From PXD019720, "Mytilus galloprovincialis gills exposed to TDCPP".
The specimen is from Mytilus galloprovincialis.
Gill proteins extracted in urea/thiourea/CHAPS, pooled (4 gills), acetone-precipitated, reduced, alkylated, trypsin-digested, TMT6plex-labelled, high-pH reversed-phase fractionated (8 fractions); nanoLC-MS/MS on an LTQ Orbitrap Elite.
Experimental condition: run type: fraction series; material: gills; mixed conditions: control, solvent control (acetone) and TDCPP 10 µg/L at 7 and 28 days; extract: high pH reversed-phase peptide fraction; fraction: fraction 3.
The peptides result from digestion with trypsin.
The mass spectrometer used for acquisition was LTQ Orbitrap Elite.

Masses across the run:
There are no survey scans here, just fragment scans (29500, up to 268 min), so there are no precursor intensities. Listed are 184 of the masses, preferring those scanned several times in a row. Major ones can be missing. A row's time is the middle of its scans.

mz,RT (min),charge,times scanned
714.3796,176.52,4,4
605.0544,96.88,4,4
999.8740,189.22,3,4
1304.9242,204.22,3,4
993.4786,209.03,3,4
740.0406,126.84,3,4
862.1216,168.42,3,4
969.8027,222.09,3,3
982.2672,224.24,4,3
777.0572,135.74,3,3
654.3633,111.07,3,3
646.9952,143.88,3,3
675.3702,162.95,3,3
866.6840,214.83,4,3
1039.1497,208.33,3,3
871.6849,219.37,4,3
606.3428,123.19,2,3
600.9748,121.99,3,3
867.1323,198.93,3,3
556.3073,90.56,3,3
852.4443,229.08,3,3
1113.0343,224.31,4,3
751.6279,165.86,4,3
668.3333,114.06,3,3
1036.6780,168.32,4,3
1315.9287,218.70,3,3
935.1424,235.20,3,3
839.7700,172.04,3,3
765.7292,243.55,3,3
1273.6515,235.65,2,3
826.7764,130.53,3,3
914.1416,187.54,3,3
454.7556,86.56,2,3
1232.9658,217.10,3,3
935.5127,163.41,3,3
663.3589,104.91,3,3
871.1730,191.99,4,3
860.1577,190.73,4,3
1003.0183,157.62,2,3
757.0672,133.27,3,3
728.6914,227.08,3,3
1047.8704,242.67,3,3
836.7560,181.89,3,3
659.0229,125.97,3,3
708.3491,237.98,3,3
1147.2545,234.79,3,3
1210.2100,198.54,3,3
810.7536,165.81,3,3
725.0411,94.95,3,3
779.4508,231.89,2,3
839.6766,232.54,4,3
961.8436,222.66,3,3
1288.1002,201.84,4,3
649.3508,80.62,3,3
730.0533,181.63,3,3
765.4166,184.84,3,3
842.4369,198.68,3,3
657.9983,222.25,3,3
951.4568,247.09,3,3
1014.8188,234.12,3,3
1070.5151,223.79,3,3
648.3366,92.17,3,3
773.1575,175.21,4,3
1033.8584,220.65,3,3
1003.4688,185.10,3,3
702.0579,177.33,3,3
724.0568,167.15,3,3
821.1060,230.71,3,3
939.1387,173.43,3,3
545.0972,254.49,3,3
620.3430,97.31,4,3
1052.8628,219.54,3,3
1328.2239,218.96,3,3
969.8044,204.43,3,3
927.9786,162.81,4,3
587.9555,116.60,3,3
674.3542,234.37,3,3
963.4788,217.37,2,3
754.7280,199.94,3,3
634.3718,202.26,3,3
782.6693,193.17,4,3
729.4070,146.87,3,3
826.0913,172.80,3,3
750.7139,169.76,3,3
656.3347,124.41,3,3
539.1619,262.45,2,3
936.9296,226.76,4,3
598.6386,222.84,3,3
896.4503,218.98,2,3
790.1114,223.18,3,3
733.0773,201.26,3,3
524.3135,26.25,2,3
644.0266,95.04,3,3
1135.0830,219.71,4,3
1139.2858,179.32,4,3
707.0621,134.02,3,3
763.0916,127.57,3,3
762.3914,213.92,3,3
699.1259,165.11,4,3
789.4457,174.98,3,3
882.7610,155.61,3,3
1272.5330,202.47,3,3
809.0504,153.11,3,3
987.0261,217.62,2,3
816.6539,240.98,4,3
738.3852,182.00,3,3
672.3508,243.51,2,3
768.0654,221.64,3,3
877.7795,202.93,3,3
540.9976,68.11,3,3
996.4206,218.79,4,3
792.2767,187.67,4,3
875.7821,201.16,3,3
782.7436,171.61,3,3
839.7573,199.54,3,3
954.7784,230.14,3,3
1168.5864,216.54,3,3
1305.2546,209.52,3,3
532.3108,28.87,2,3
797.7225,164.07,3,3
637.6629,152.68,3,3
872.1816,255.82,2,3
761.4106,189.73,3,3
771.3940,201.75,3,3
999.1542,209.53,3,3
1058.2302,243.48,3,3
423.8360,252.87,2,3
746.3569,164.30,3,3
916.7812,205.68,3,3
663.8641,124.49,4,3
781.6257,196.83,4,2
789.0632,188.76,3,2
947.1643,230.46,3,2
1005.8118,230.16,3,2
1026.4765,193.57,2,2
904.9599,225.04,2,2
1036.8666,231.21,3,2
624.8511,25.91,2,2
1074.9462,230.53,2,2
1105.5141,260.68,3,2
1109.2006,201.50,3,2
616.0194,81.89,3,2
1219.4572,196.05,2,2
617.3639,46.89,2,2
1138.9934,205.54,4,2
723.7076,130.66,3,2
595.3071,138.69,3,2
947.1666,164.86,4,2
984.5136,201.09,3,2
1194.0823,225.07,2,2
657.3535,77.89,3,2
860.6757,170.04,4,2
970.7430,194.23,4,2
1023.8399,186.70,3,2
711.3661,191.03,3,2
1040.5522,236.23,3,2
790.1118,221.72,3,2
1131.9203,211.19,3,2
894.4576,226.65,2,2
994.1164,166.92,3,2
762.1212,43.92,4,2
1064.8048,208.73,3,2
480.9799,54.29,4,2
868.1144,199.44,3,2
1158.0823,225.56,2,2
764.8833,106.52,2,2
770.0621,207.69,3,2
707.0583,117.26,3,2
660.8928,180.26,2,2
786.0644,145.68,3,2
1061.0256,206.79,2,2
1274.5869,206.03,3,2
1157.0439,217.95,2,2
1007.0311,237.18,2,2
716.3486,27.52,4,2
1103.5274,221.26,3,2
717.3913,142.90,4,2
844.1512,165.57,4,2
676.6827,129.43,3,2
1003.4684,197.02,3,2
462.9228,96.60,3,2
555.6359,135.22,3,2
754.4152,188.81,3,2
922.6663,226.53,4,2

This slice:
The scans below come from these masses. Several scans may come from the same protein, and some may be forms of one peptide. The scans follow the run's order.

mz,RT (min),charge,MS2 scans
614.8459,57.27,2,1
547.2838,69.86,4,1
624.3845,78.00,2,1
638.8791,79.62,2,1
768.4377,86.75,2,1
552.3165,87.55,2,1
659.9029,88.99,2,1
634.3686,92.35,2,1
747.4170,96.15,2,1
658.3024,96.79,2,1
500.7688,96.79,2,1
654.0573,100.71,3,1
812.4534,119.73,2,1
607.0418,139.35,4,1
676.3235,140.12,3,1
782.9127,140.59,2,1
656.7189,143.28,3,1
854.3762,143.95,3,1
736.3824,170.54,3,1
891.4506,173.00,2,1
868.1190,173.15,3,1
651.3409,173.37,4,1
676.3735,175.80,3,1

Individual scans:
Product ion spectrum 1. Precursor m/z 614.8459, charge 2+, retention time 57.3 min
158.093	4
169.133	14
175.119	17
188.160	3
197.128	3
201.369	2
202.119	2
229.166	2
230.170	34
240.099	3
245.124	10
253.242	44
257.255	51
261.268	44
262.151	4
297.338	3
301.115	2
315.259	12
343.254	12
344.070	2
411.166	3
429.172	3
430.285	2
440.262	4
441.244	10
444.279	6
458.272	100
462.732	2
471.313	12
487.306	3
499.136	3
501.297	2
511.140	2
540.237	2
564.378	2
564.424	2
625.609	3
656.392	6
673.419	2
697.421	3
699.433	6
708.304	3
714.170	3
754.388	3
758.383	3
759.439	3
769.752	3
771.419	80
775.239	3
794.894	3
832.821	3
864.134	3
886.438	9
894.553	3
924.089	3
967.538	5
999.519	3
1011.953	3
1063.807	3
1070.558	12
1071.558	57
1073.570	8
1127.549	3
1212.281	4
Marked peaks:
* 175.119 = y1
* 262.151 = y2
* 458.272 = y4
* 758.383 = y7
* 886.438 = y8
* 343.254 = b1
* 471.313 = b2
* 656.392 = b4
* 771.419 = b5
* 967.538 = b7
* 158.093 = y1-NH3
* 245.124 = y2-NH3
* 440.262 = y4-H2O
* 441.244 = y4-NH3
* 754.388 = b5-NH3
* 315.259 = a1
* 169.133 = internal PV-CO
* 197.128 = internal PV
* 301.115 = internal QGD
* 429.172 = internal QQGD
* 230.170 = tag ion
Shortlist:
#1 [+229.1629]-IQQGDPVSR (0.99)
Source protein: DNA-directed RNA polymerases I, II, and III subunit RPABC1 (MGAL_10B032907, A0A8B6CBA9)

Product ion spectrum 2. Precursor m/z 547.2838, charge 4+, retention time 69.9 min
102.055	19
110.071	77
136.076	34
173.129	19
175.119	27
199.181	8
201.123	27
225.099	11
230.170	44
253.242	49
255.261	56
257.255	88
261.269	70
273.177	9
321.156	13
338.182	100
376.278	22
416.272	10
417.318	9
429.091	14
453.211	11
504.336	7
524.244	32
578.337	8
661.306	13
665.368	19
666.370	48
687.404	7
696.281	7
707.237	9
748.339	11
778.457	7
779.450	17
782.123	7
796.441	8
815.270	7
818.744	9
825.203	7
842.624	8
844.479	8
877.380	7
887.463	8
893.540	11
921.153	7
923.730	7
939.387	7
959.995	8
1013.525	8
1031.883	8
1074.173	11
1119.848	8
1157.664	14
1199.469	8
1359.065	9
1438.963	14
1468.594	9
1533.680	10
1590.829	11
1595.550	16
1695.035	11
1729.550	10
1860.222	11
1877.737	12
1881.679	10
Marked peaks:
* 175.119 = y1
* 338.182 = y2
* 453.211 = y3
* 524.244 = y4
* 661.306 = y5
* 748.339 = y6
* 877.380 = y7
* 321.156 = y2-NH3
* 1468.594 = y12-H2O
* 102.055 = imm E
* 110.071 = imm H
* 136.076 = imm Y
* 230.170 = tag ion
Shortlist:
#1 [+229.1629]-K[+229.1629]LETYSEESHADYR (0.99)
Source protein: a variant or close relative of Dynein heavy chain, axonemal (MGAL_10B063050, A0A8B6DPS1)

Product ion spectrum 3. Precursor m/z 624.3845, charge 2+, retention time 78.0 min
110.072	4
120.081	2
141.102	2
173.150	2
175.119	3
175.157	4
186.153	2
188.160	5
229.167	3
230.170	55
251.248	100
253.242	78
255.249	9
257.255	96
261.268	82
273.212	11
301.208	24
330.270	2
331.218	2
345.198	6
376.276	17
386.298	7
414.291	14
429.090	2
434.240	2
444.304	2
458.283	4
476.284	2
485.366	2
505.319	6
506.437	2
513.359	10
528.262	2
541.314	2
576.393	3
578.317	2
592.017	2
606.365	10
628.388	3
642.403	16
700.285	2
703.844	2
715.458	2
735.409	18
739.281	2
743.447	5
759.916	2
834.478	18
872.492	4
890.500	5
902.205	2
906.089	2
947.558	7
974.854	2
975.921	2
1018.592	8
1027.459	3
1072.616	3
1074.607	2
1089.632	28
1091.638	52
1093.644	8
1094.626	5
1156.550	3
Marked peaks:
* 376.276 = y1
* 505.319 = y2
* 606.365 = y3
* 735.409 = y4
* 834.478 = y5
* 947.558 = y6
* 301.208 = b1
* 414.291 = b2
* 513.359 = b3
* 642.403 = b4
* 743.447 = b5
* 872.492 = b6
* 273.212 = a1
* 386.298 = a2
* 485.366 = a3
* 715.458 = a5
* 230.170 = tag ion
Shortlist:
#1 [+229.1629]-AIVETEK[+229.1629] (0.75)
#2 [+229.1629]-ALVETEK[+229.1629] (0.25)
Source protein: Poly [ADP-ribose] polymerase (MGAL_10B039851, A0A8B6DPF3)

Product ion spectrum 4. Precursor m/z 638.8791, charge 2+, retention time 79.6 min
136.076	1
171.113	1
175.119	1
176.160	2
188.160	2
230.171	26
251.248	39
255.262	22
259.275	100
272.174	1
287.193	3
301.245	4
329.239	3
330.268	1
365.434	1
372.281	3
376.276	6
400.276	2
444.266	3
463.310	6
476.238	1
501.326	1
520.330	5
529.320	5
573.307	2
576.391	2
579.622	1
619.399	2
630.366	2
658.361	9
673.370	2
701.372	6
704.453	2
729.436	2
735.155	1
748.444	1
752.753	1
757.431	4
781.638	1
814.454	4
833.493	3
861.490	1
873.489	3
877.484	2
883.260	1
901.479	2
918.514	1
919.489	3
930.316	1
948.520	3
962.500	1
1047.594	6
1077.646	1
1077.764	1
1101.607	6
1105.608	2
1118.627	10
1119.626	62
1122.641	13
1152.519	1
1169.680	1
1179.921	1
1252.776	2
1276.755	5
Marked peaks:
* 376.276 = y1
* 463.310 = y2
* 576.391 = y3
* 704.453 = y4
* 833.493 = y5
* 948.520 = y6
* 329.239 = b1
* 444.266 = b2
* 573.307 = b3
* 701.372 = b4
* 814.454 = b5
* 901.479 = b6
* 301.245 = a1
* 673.370 = a4
* 873.489 = a6
* 630.366 = p-NH3^2
* 1276.755 = p
* 230.171 = tag ion
Shortlist:
#1 [+229.1629]-VDEQISK[+229.1629] (0.80)
Source protein: Tetraspanin (MGAL_10B080476, A0A8B6HS44), if the peptide is right

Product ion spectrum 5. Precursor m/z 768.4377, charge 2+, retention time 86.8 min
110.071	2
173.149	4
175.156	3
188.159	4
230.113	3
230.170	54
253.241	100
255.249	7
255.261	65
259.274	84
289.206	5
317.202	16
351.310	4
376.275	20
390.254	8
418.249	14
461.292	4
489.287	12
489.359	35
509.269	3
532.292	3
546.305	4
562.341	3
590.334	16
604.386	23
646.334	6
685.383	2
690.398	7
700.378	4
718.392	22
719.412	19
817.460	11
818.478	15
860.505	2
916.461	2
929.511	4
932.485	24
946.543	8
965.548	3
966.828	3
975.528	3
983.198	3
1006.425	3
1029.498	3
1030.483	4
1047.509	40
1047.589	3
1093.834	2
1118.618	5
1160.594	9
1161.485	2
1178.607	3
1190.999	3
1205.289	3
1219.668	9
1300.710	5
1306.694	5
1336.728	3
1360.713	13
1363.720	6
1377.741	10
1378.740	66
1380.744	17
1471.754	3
Marked peaks:
* 376.275 = y1
* 489.359 = y2
* 604.386 = y3
* 719.412 = y4
* 818.478 = y5
* 946.543 = y6
* 1047.589 = y7
* 1118.618 = y8
* 1219.668 = y9
* 317.202 = b1
* 418.249 = b2
* 489.287 = b3
* 590.334 = b4
* 718.392 = b5
* 817.460 = b6
* 932.485 = b7
* 1047.509 = b8
* 1160.594 = b9
* 929.511 = y6-NH3
* 700.378 = b5-H2O
* 1029.498 = b8-H2O
* 1030.483 = b8-NH3
* 289.206 = a1
* 390.254 = a2
* 461.292 = a3
* 562.341 = a4
* 690.398 = a5
* 230.170 = tag ion
Shortlist:
#1 [+229.1629]-STATQVDDLK[+229.1629] (0.99)
Source protein: Dynein heavy chain, axonemal (MGAL_10B063050, A0A8B6DPS1)

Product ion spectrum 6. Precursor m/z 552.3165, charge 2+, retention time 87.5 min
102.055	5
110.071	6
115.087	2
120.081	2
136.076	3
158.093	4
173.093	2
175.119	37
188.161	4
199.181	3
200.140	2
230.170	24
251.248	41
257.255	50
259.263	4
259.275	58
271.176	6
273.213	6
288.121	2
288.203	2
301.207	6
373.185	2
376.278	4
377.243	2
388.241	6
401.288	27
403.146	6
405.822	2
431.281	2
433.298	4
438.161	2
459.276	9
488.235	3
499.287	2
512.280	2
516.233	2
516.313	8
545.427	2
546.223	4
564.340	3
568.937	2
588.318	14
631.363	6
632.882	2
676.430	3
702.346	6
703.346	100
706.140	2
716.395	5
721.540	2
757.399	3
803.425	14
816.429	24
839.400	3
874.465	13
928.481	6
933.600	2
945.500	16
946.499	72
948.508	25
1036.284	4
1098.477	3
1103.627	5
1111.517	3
Marked peaks:
* 175.119 = y1
* 288.203 = y2
* 401.288 = y3
* 516.313 = y4
* 803.425 = y6
* 301.207 = b1
* 588.318 = b3
* 703.346 = b4
* 816.429 = b5
* 158.093 = y1-NH3
* 271.176 = y2-NH3
* 499.287 = y4-NH3
* 273.213 = a1
* 1103.627 = p
* 403.146 = internal TE[+57.0215]D
* 516.233 = internal TE[+57.0215]DI
* 230.170 = tag ion
Shortlist:
#1 [+229.1629]-ATE[+57.0215]DIIR (0.30)
Source protein: Luciferin 4-monooxygenase (MGAL_10B089399, A0A8B6FHM2), if the peptide is right

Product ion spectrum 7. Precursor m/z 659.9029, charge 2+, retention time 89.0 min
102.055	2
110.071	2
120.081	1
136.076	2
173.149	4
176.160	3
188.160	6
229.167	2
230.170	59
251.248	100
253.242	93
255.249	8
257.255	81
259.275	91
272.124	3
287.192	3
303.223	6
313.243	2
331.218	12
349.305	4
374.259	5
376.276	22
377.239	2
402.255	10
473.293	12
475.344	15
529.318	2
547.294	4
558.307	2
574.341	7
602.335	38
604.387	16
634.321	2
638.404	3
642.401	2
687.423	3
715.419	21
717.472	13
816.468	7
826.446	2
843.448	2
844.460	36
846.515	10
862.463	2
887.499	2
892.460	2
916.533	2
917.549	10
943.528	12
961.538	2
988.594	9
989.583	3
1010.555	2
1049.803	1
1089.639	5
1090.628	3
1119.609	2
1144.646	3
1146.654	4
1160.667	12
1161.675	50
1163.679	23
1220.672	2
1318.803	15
Marked peaks:
* 376.276 = y1
* 475.344 = y2
* 604.387 = y3
* 717.472 = y4
* 846.515 = y5
* 917.549 = y6
* 988.594 = y7
* 331.218 = b1
* 402.255 = b2
* 473.293 = b3
* 602.335 = b4
* 715.419 = b5
* 844.460 = b6
* 943.528 = b7
* 826.446 = b6-H2O
* 303.223 = a1
* 374.259 = a2
* 574.341 = a4
* 687.423 = a5
* 816.468 = a6
* 1318.803 = p
* 272.124 = internal AAE
* 102.055 = imm E
* 230.170 = tag ion
Shortlist:
#1 [+229.1629]-TAAEIEVK[+229.1629] (0.99)
Source protein: Dynein heavy chain, axonemal (MGAL_10B063050, A0A8B6DPS1)

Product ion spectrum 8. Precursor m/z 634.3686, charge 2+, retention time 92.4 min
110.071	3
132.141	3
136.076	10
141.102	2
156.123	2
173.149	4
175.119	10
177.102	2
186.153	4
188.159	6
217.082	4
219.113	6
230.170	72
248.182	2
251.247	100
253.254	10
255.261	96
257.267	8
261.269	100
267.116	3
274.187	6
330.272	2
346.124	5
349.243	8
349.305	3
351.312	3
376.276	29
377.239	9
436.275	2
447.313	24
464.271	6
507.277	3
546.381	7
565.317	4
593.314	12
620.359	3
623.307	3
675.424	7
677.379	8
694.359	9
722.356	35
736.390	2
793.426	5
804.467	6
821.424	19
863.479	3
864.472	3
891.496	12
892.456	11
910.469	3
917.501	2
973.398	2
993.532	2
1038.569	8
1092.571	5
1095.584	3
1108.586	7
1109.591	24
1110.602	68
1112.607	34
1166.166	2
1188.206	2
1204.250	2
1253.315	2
Marked peaks:
* 376.276 = y1
* 447.313 = y2
* 546.381 = y3
* 675.424 = y4
* 804.467 = y5
* 891.496 = y6
* 377.239 = b1
* 464.271 = b2
* 593.314 = b3
* 722.356 = b4
* 821.424 = b5
* 892.456 = b6
* 349.243 = a1
* 436.275 = a2
* 565.317 = a3
* 694.359 = a4
* 793.426 = a5
* 864.472 = a6
* 346.124 = internal SEE
* 230.170 = tag ion
Shortlist:
#1 [+229.1629]-FSEEVAK[+229.1629] (0.99)
Source protein: Dynein heavy chain, axonemal (MGAL_10B063050, A0A8B6DPS1)

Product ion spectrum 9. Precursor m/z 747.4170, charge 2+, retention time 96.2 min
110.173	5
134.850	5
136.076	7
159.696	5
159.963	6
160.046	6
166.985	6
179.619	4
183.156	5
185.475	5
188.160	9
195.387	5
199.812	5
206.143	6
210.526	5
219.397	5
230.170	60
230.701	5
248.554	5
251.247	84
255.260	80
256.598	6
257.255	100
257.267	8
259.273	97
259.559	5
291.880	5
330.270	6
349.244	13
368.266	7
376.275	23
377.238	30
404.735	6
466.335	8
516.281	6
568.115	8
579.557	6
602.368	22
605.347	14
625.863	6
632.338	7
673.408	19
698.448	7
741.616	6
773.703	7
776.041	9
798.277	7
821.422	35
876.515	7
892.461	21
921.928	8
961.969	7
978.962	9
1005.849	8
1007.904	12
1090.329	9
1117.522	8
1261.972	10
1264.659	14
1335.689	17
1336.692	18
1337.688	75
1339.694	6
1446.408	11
Marked peaks:
* 376.275 = y1
* 602.368 = y3
* 673.408 = y4
* 377.238 = b1
* 605.347 = b3
* 821.422 = b5
* 892.461 = b6
* 349.244 = a1
* 230.170 = tag ion
Shortlist:
#1 [+229.1629]-FVESEAPEK[+229.1629] (0.99)
Source protein: Dynein heavy chain, axonemal (MGAL_10B063050, A0A8B6DPS1)

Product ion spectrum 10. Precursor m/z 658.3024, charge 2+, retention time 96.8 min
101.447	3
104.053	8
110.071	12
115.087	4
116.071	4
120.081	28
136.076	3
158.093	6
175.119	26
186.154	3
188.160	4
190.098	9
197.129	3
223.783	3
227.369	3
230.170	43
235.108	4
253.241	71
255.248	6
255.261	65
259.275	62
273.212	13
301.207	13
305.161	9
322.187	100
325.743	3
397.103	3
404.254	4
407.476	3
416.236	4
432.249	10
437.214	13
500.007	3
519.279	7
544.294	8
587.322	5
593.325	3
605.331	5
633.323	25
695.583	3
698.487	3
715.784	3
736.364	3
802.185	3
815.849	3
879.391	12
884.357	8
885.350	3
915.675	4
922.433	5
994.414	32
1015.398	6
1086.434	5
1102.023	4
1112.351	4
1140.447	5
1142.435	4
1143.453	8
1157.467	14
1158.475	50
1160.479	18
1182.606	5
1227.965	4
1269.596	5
Marked peaks:
* 175.119 = y1
* 322.187 = y2
* 437.214 = y3
* 884.357 = y7
* 1015.398 = y8
* 301.207 = b1
* 432.249 = b2
* 519.279 = b3
* 633.323 = b4
* 879.391 = b6
* 994.414 = b7
* 158.093 = y1-NH3
* 305.161 = y2-NH3
* 273.212 = a1
* 404.254 = a2
* 605.331 = a4
* 104.053 = imm M
* 120.081 = imm F
* 230.170 = tag ion
Shortlist:
#1 [+229.1629]-AMSNMDDFR (0.99)
Source protein: Dynein heavy chain, axonemal (MGAL_10B063050, A0A8B6DPS1)

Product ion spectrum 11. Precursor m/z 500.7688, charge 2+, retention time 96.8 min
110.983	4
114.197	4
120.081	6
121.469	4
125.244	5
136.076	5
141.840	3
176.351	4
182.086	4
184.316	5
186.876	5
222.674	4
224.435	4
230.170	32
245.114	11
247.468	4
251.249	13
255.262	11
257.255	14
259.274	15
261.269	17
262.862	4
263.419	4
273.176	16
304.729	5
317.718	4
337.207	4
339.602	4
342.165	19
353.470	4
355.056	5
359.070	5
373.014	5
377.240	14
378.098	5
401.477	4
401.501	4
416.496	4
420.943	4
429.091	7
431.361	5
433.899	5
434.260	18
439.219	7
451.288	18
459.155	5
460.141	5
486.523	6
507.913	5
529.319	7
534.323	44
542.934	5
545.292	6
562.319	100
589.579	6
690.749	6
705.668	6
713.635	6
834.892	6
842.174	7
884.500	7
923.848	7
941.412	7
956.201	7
Marked peaks:
* 245.114 = y2
* 342.165 = y3
* 439.219 = y4
* 377.240 = b1
* 434.260 = b2
* 562.319 = b3
* 545.292 = b3-NH3
* 534.323 = a3
* 120.081 = imm F
* 230.170 = tag ion
Shortlist:
#1 [+229.1629]-FGQPPPE (0.95)
Source protein: Suppressor of tumorigenicity protein 13 (MGAL_10B089954, A0A8B6DGK3)

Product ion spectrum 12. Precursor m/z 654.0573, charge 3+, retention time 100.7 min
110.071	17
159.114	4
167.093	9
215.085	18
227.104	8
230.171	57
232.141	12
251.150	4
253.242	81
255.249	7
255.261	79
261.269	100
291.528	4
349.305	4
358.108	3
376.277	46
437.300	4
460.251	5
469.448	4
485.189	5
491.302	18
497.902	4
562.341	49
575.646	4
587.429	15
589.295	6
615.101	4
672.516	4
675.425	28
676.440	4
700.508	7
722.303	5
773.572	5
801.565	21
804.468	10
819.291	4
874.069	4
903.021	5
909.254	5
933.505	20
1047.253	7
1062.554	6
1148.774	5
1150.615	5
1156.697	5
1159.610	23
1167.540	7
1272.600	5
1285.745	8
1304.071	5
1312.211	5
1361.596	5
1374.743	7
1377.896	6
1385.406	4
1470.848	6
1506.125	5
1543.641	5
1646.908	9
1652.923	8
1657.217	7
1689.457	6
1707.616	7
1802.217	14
Marked peaks:
* 376.277 = y1
* 491.302 = y2
* 562.341 = y3
* 675.425 = y4
* 804.468 = y5
* 933.505 = y6
* 1062.554 = y7
* 1159.610 = y8
* 587.429 = b1
* 700.508 = b2
* 801.565 = b3
* 1156.697 = b6
* 1285.745 = b7
* 672.516 = a2
* 773.572 = a3
* 485.189 = internal PEEE
* 230.171 = tag ion
Shortlist:
#1 [+229.1629]-K[+229.1629]LTPEEEIADK[+229.1629] (0.99)
Source protein: Translation initiation factor 3 subunit J (MGAL_10B060697, A0A8B6BXP6)

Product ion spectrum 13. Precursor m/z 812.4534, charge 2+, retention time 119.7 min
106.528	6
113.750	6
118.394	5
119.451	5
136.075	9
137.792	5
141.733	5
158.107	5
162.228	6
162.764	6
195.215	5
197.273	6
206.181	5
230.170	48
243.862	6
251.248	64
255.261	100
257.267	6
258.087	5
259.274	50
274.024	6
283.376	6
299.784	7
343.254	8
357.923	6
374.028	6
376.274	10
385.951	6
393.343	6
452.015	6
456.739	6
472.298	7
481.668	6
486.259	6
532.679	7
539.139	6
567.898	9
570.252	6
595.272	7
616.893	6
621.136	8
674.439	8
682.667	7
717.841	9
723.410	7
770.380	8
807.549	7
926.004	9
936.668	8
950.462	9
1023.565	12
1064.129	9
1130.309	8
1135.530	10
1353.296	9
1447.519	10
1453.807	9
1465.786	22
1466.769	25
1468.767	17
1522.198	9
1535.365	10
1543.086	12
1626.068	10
Marked peaks:
* 376.274 = y1
* 674.439 = y4
* 1023.565 = y7
* 343.254 = b1
* 472.298 = b2
* 950.462 = b6
* 136.075 = imm Y
* 230.170 = tag ion
Shortlist:
#1 [+229.1629]-LEEGYENALK[+229.1629] (0.80)
Source protein: Dynein heavy chain, axonemal (MGAL_10B063050, A0A8B6DPS1), if the peptide is right

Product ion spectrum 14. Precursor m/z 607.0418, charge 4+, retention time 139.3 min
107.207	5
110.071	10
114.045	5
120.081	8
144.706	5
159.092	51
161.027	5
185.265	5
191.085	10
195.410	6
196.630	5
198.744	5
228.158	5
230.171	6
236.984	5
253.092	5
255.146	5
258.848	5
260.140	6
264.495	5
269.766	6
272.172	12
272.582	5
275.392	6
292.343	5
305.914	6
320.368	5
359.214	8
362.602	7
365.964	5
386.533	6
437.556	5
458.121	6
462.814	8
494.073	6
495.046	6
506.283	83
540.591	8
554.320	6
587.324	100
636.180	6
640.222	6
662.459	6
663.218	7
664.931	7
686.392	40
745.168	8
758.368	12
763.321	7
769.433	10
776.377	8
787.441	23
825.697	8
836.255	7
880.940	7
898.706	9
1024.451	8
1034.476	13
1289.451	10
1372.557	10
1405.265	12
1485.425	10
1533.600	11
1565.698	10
Marked peaks:
* 272.172 = y2
* 506.283 = y4
* 758.368 = y6
* 1034.476 = y8
* 359.214 = b1
* 587.324 = b3
* 686.392 = b4
* 787.441 = b5
* 255.146 = y2-NH3
* 769.433 = b5-H2O
* 253.092 = internal HD
* 110.071 = imm H
* 120.081 = imm F
* 159.092 = imm W
* 230.171 = tag ion
Shortlist:
#1 [+229.1629]-ELDVTWASMEFEHDPHPR (0.90)
Source protein: Dynein heavy chain, axonemal (MGAL_10B063050, A0A8B6DPS1)

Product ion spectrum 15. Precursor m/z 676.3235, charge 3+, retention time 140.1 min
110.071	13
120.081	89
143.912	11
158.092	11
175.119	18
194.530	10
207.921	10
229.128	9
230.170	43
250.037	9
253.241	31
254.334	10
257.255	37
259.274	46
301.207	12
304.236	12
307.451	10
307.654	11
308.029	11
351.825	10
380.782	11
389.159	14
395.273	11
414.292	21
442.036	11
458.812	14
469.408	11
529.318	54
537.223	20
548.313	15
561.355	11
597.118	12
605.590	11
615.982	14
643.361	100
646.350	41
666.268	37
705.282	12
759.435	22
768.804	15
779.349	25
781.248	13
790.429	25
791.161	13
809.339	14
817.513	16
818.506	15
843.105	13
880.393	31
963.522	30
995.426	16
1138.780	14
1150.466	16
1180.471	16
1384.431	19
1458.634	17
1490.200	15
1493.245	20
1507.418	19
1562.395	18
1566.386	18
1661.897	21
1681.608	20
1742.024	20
Marked peaks:
* 175.119 = y1
* 537.223 = y4
* 666.268 = y5
* 779.349 = y6
* 880.393 = y7
* 995.426 = y8
* 301.207 = b1
* 414.292 = b2
* 529.318 = b3
* 643.361 = b4
* 790.429 = b5
* 158.092 = y1-NH3
* 229.128 = y2-NH3
* 389.159 = y3-NH3
* 120.081 = imm F
* 230.170 = tag ion
Shortlist:
#1 [+229.1629]-ALDNFNQDTLEMC[+57.0215]AR (0.99)
Source protein: a variant or close relative of Dynein heavy chain, axonemal (MGAL_10B063050, A0A8B6DPS1)

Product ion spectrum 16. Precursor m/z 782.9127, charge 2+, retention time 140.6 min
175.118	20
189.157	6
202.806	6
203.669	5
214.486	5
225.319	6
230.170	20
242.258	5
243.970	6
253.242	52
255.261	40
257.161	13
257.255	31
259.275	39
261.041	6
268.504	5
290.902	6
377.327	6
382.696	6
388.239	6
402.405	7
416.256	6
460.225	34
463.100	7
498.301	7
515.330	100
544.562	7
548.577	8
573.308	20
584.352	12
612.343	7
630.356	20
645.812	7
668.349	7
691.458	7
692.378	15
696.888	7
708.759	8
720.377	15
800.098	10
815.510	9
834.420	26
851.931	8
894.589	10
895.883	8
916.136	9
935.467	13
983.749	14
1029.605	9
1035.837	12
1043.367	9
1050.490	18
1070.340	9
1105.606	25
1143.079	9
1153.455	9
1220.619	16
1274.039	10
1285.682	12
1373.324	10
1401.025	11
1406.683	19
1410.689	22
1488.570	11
Marked peaks:
* 175.118 = y1
* 515.330 = y5
* 630.356 = y6
* 1105.606 = y10
* 1220.619 = y11
* 460.225 = b2
* 573.308 = b3
* 720.377 = b4
* 834.420 = b5
* 935.467 = b6
* 1050.490 = b7
* 257.161 = y2-NH3
* 498.301 = y5-NH3
* 692.378 = a4
* 230.170 = tag ion
Shortlist:
#1 [+229.1629]-DDLFNTN[+0.9840]AGIVR (0.99)
Source protein: Malate dehydrogenase (MGAL_10B042068, A0A8B6C2Y2)

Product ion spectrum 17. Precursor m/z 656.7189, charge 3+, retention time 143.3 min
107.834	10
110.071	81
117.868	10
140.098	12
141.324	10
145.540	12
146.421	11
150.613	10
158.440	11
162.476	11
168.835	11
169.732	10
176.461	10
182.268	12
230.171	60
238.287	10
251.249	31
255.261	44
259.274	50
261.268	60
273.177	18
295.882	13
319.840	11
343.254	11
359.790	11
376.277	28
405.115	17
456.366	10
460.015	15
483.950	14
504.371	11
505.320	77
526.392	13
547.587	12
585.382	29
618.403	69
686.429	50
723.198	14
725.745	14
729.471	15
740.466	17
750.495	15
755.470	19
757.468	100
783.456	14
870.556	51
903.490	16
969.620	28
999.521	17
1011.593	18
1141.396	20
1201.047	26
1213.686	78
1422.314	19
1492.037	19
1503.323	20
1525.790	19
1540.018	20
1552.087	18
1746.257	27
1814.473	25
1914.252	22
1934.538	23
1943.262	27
Marked peaks:
* 376.277 = y1
* 505.320 = y2
* 618.403 = y3
* 755.470 = y4
* 999.521 = y6
* 343.254 = b1
* 585.382 = b3
* 686.429 = b4
* 757.468 = b5
* 870.556 = b6
* 969.620 = b7
* 1213.686 = b9
* 729.471 = a5
* 110.071 = imm H
* 230.171 = tag ion
Shortlist:
#1 [+229.1629]-LLETAIVEDHIEK[+229.1629] (0.99)
Source protein: Poly [ADP-ribose] polymerase (MGAL_10B039851, A0A8B6DPF3)

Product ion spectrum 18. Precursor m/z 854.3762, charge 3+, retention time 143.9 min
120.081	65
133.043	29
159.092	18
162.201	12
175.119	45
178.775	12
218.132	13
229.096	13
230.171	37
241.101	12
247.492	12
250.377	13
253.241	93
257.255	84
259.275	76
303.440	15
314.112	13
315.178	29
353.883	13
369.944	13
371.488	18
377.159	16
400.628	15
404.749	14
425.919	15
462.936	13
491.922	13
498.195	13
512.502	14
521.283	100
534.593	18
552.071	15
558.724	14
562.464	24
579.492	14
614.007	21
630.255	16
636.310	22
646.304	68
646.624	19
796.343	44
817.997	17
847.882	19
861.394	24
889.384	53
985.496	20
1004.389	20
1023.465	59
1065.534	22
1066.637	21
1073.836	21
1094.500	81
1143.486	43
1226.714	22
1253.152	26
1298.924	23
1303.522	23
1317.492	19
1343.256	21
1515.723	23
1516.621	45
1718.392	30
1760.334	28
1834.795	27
Marked peaks:
* 175.119 = y1
* 521.283 = y4
* 636.310 = y5
* 796.343 = y6
* 1023.465 = y8
* 1094.500 = y9
* 1516.621 = y12
* 646.304 = b3
* 889.384 = b5
* 1143.486 = b7-NH3
* 1303.522 = b8-NH3
* 861.394 = a5
* 120.081 = imm F
* 133.043 = imm C(cam)
* 159.092 = imm W
* 230.171 = tag ion
Shortlist:
#1 [+229.1629]-WDDNERDC[+57.0215]FANIC[+57.0215]DAQFR (0.99)
Source protein: Dynein heavy chain, axonemal (MGAL_10B063050, A0A8B6DPS1)

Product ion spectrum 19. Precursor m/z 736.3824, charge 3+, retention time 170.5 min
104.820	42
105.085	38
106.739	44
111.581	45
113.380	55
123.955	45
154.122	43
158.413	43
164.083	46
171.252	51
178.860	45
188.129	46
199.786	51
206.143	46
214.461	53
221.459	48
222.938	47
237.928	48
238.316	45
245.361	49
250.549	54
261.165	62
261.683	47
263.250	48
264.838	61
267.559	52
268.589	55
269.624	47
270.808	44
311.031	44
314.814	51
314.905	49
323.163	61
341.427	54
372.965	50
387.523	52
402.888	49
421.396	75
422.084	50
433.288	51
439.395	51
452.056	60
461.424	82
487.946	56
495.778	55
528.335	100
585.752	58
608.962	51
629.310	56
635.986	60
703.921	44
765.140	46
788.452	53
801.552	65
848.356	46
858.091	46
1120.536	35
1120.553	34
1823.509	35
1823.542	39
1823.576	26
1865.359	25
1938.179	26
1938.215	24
Marked peaks:
* 1120.536 = y9
* 528.335 = b3
* 788.452 = b5
Shortlist:
#1 [+229.1629]-AVQPYLADPEFNPDFVR (0.60)
Source protein: a variant or close relative of Dynein heavy chain, axonemal (MGAL_10B063050, A0A8B6DPS1), if the peptide is right

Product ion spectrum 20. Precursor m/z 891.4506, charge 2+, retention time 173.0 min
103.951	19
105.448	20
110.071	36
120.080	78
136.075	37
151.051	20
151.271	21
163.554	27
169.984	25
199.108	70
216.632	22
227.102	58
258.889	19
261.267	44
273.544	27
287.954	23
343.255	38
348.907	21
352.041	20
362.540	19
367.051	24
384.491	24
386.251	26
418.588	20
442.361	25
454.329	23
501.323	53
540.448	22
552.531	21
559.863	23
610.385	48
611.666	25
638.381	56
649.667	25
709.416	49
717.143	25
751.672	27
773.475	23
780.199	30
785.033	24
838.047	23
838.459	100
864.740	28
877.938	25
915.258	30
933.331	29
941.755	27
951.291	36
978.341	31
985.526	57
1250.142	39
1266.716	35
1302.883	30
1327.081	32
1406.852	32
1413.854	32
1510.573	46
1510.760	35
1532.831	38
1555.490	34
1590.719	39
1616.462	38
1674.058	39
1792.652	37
Marked peaks:
* 343.255 = b1
* 501.323 = b3
* 638.381 = b4
* 709.416 = b5
* 838.459 = b6
* 985.526 = b7
* 610.385 = a4
* 110.071 = imm H
* 120.080 = imm F
* 136.075 = imm Y
Shortlist:
#1 [+229.1629]-LTGHAEFYEPEFL (0.98)
Source protein: Galectin domain-containing protein (MGAL_10B059575, A0A8B6H8S0)

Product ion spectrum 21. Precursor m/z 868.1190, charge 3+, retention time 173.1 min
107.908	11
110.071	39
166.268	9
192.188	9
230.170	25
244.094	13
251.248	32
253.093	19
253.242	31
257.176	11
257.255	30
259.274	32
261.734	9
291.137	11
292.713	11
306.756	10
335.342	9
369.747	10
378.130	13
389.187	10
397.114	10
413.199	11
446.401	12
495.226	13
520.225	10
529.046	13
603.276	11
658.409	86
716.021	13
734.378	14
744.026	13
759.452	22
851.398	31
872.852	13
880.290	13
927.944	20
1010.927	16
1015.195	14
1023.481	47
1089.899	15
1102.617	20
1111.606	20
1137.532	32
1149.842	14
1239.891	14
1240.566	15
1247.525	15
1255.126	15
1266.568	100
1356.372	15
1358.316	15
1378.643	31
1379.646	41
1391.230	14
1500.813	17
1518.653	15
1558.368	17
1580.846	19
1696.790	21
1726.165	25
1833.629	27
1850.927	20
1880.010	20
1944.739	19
Marked peaks:
* 658.409 = y4
* 759.452 = y5
* 851.398 = b5
* 1023.481 = b7
* 1137.532 = b8
* 1266.568 = b9
* 1379.646 = b10
* 110.071 = imm H
* 230.170 = tag ion
Shortlist:
#1 [+229.1629]-LDYDDTANELLHDVTPNAK[+229.1629] (0.90)
Source protein: Suppressor of tumorigenicity protein 13 (MGAL_10B089954, A0A8B6DGK3)

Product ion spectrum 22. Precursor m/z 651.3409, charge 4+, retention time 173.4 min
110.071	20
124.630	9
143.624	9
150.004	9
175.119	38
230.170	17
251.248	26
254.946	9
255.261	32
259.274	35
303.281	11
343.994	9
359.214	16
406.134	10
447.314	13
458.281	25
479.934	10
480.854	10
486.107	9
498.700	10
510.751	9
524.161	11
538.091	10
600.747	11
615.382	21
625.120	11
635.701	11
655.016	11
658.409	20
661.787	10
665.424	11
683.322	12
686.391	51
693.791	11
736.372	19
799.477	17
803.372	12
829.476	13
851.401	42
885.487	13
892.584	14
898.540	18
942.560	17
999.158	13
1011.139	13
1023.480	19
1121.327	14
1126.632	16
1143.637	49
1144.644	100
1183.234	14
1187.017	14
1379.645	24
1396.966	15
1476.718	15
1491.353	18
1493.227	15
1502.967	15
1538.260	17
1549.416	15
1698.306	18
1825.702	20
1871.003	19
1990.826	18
The same neutral mass as scan 21, at another charge and at about the same time. The peaks in common include that scan's b5, b7, b10 and y4.
Marked peaks:
* 447.314 = y2
* 658.409 = y4
* 458.281 = b2
* 736.372 = b4
* 851.401 = b5
* 1023.480 = b7
* 1379.645 = b10
* 110.071 = imm H
* 230.170 = tag ion
Shortlist:
#1 [+229.1629]-LDYDDTANELLHDVTPNAK[+229.1629] (0.90)
Source protein: Suppressor of tumorigenicity protein 13 (MGAL_10B089954, A0A8B6DGK3)

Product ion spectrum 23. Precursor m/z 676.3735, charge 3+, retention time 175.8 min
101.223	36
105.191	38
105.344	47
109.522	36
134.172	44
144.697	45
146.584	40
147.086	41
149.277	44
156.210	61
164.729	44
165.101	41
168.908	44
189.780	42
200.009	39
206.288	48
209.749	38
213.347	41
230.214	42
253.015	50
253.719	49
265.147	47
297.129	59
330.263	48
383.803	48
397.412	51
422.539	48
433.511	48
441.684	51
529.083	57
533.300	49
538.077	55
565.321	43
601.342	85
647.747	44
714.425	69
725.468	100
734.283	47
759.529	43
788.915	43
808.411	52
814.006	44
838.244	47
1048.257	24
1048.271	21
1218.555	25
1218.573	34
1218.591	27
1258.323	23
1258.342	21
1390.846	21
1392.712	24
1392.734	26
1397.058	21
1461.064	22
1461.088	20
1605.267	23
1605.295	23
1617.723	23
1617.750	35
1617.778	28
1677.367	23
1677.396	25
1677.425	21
Marked peaks:
* 725.468 = y7
* 601.342 = b3
* 714.425 = b4
Shortlist:
#1 [+229.1629]-EIEIAEQEMPGVIALR (0.60)
Source protein: Adenosylhomocysteinase (MGAL_10B038663, A0A8B6G4Q1), if the peptide is right

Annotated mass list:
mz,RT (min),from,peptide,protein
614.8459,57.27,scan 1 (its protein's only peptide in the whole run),[+229.1629]-IQQGDPVSR,"DNA-directed RNA polymerases I, II, and III subunit RPABC1 (A0A8B6CBA9) (rests on one peptide)"
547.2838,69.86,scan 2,[+229.1629]-K[+229.1629]LETYSEESHADYR,"a variant or close relative of Dynein heavy chain, axonemal (A0A8B6DPS1)"
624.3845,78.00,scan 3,[+229.1629]-AIVETEK[+229.1629] (I or L uncertain),Poly [ADP-ribose] polymerase (A0A8B6DPF3)
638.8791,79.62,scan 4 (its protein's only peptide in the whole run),[+229.1629]-VDEQISK[+229.1629] (uncertain),"Tetraspanin (A0A8B6HS44), if the peptide is right (rests on one peptide)"
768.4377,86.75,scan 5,[+229.1629]-STATQVDDLK[+229.1629],"Dynein heavy chain, axonemal (A0A8B6DPS1)"
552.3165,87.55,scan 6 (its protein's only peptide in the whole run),[+229.1629]-ATE[+57.0215]DIIR (only a guess),"Luciferin 4-monooxygenase (A0A8B6FHM2), if the peptide is right (rests on one peptide)"
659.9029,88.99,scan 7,[+229.1629]-TAAEIEVK[+229.1629],"Dynein heavy chain, axonemal (A0A8B6DPS1)"
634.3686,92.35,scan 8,[+229.1629]-FSEEVAK[+229.1629],"Dynein heavy chain, axonemal (A0A8B6DPS1)"
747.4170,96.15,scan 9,[+229.1629]-FVESEAPEK[+229.1629],"Dynein heavy chain, axonemal (A0A8B6DPS1)"
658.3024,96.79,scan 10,[+229.1629]-AMSNMDDFR,"Dynein heavy chain, axonemal (A0A8B6DPS1)"
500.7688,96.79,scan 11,[+229.1629]-FGQPPPE,Suppressor of tumorigenicity protein 13 (A0A8B6DGK3)
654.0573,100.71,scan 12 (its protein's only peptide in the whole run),[+229.1629]-K[+229.1629]LTPEEEIADK[+229.1629],Translation initiation factor 3 subunit J (A0A8B6BXP6) (rests on one peptide)
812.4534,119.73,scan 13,[+229.1629]-LEEGYENALK[+229.1629] (uncertain),"Dynein heavy chain, axonemal (A0A8B6DPS1), if the peptide is right"
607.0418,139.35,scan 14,[+229.1629]-ELDVTWASMEFEHDPHPR,"Dynein heavy chain, axonemal (A0A8B6DPS1)"
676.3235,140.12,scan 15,[+229.1629]-ALDNFNQDTLEMC[+57.0215]AR,"a variant or close relative of Dynein heavy chain, axonemal (A0A8B6DPS1)"
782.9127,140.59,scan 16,[+229.1629]-DDLFNTN[+0.9840]AGIVR,Malate dehydrogenase (A0A8B6C2Y2)
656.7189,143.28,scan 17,[+229.1629]-LLETAIVEDHIEK[+229.1629],Poly [ADP-ribose] polymerase (A0A8B6DPF3)
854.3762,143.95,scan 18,[+229.1629]-WDDNERDC[+57.0215]FANIC[+57.0215]DAQFR,"Dynein heavy chain, axonemal (A0A8B6DPS1)"
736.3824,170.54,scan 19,[+229.1629]-AVQPYLADPEFNPDFVR (uncertain),"a variant or close relative of Dynein heavy chain, axonemal (A0A8B6DPS1), if the peptide is right"
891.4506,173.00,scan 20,[+229.1629]-LTGHAEFYEPEFL,Galectin domain-containing protein (A0A8B6H8S0)
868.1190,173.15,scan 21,[+229.1629]-LDYDDTANELLHDVTPNAK[+229.1629],Suppressor of tumorigenicity protein 13 (A0A8B6DGK3)
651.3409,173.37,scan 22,[+229.1629]-LDYDDTANELLHDVTPNAK[+229.1629],Suppressor of tumorigenicity protein 13 (A0A8B6DGK3)
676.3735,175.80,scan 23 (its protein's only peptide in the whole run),[+229.1629]-EIEIAEQEMPGVIALR (uncertain),"Adenosylhomocysteinase (A0A8B6G4Q1), if the peptide is right (rests on one peptide)"

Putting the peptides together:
- Scans 2, 5, 7, 8, 9, 10, 14, 15 and 18: 9 peptides of Dynein heavy chain, axonemal (MGAL_10B063050, A0A8B6DPS1) or of its close relatives. Scans 13 and 19 may belong here too.
- Scans 3 and 17: 2 peptides of Poly [ADP-ribose] polymerase (MGAL_10B039851, A0A8B6DPF3). These scans cover residues 1216-1222 and 1806-1818 of its 2177 residues.
- Scans 11, 21 and 22: 2 peptides of Suppressor of tumorigenicity protein 13 (MGAL_10B089954, A0A8B6DGK3). These scans cover residues 212-230 and 410-416 of its 416 residues.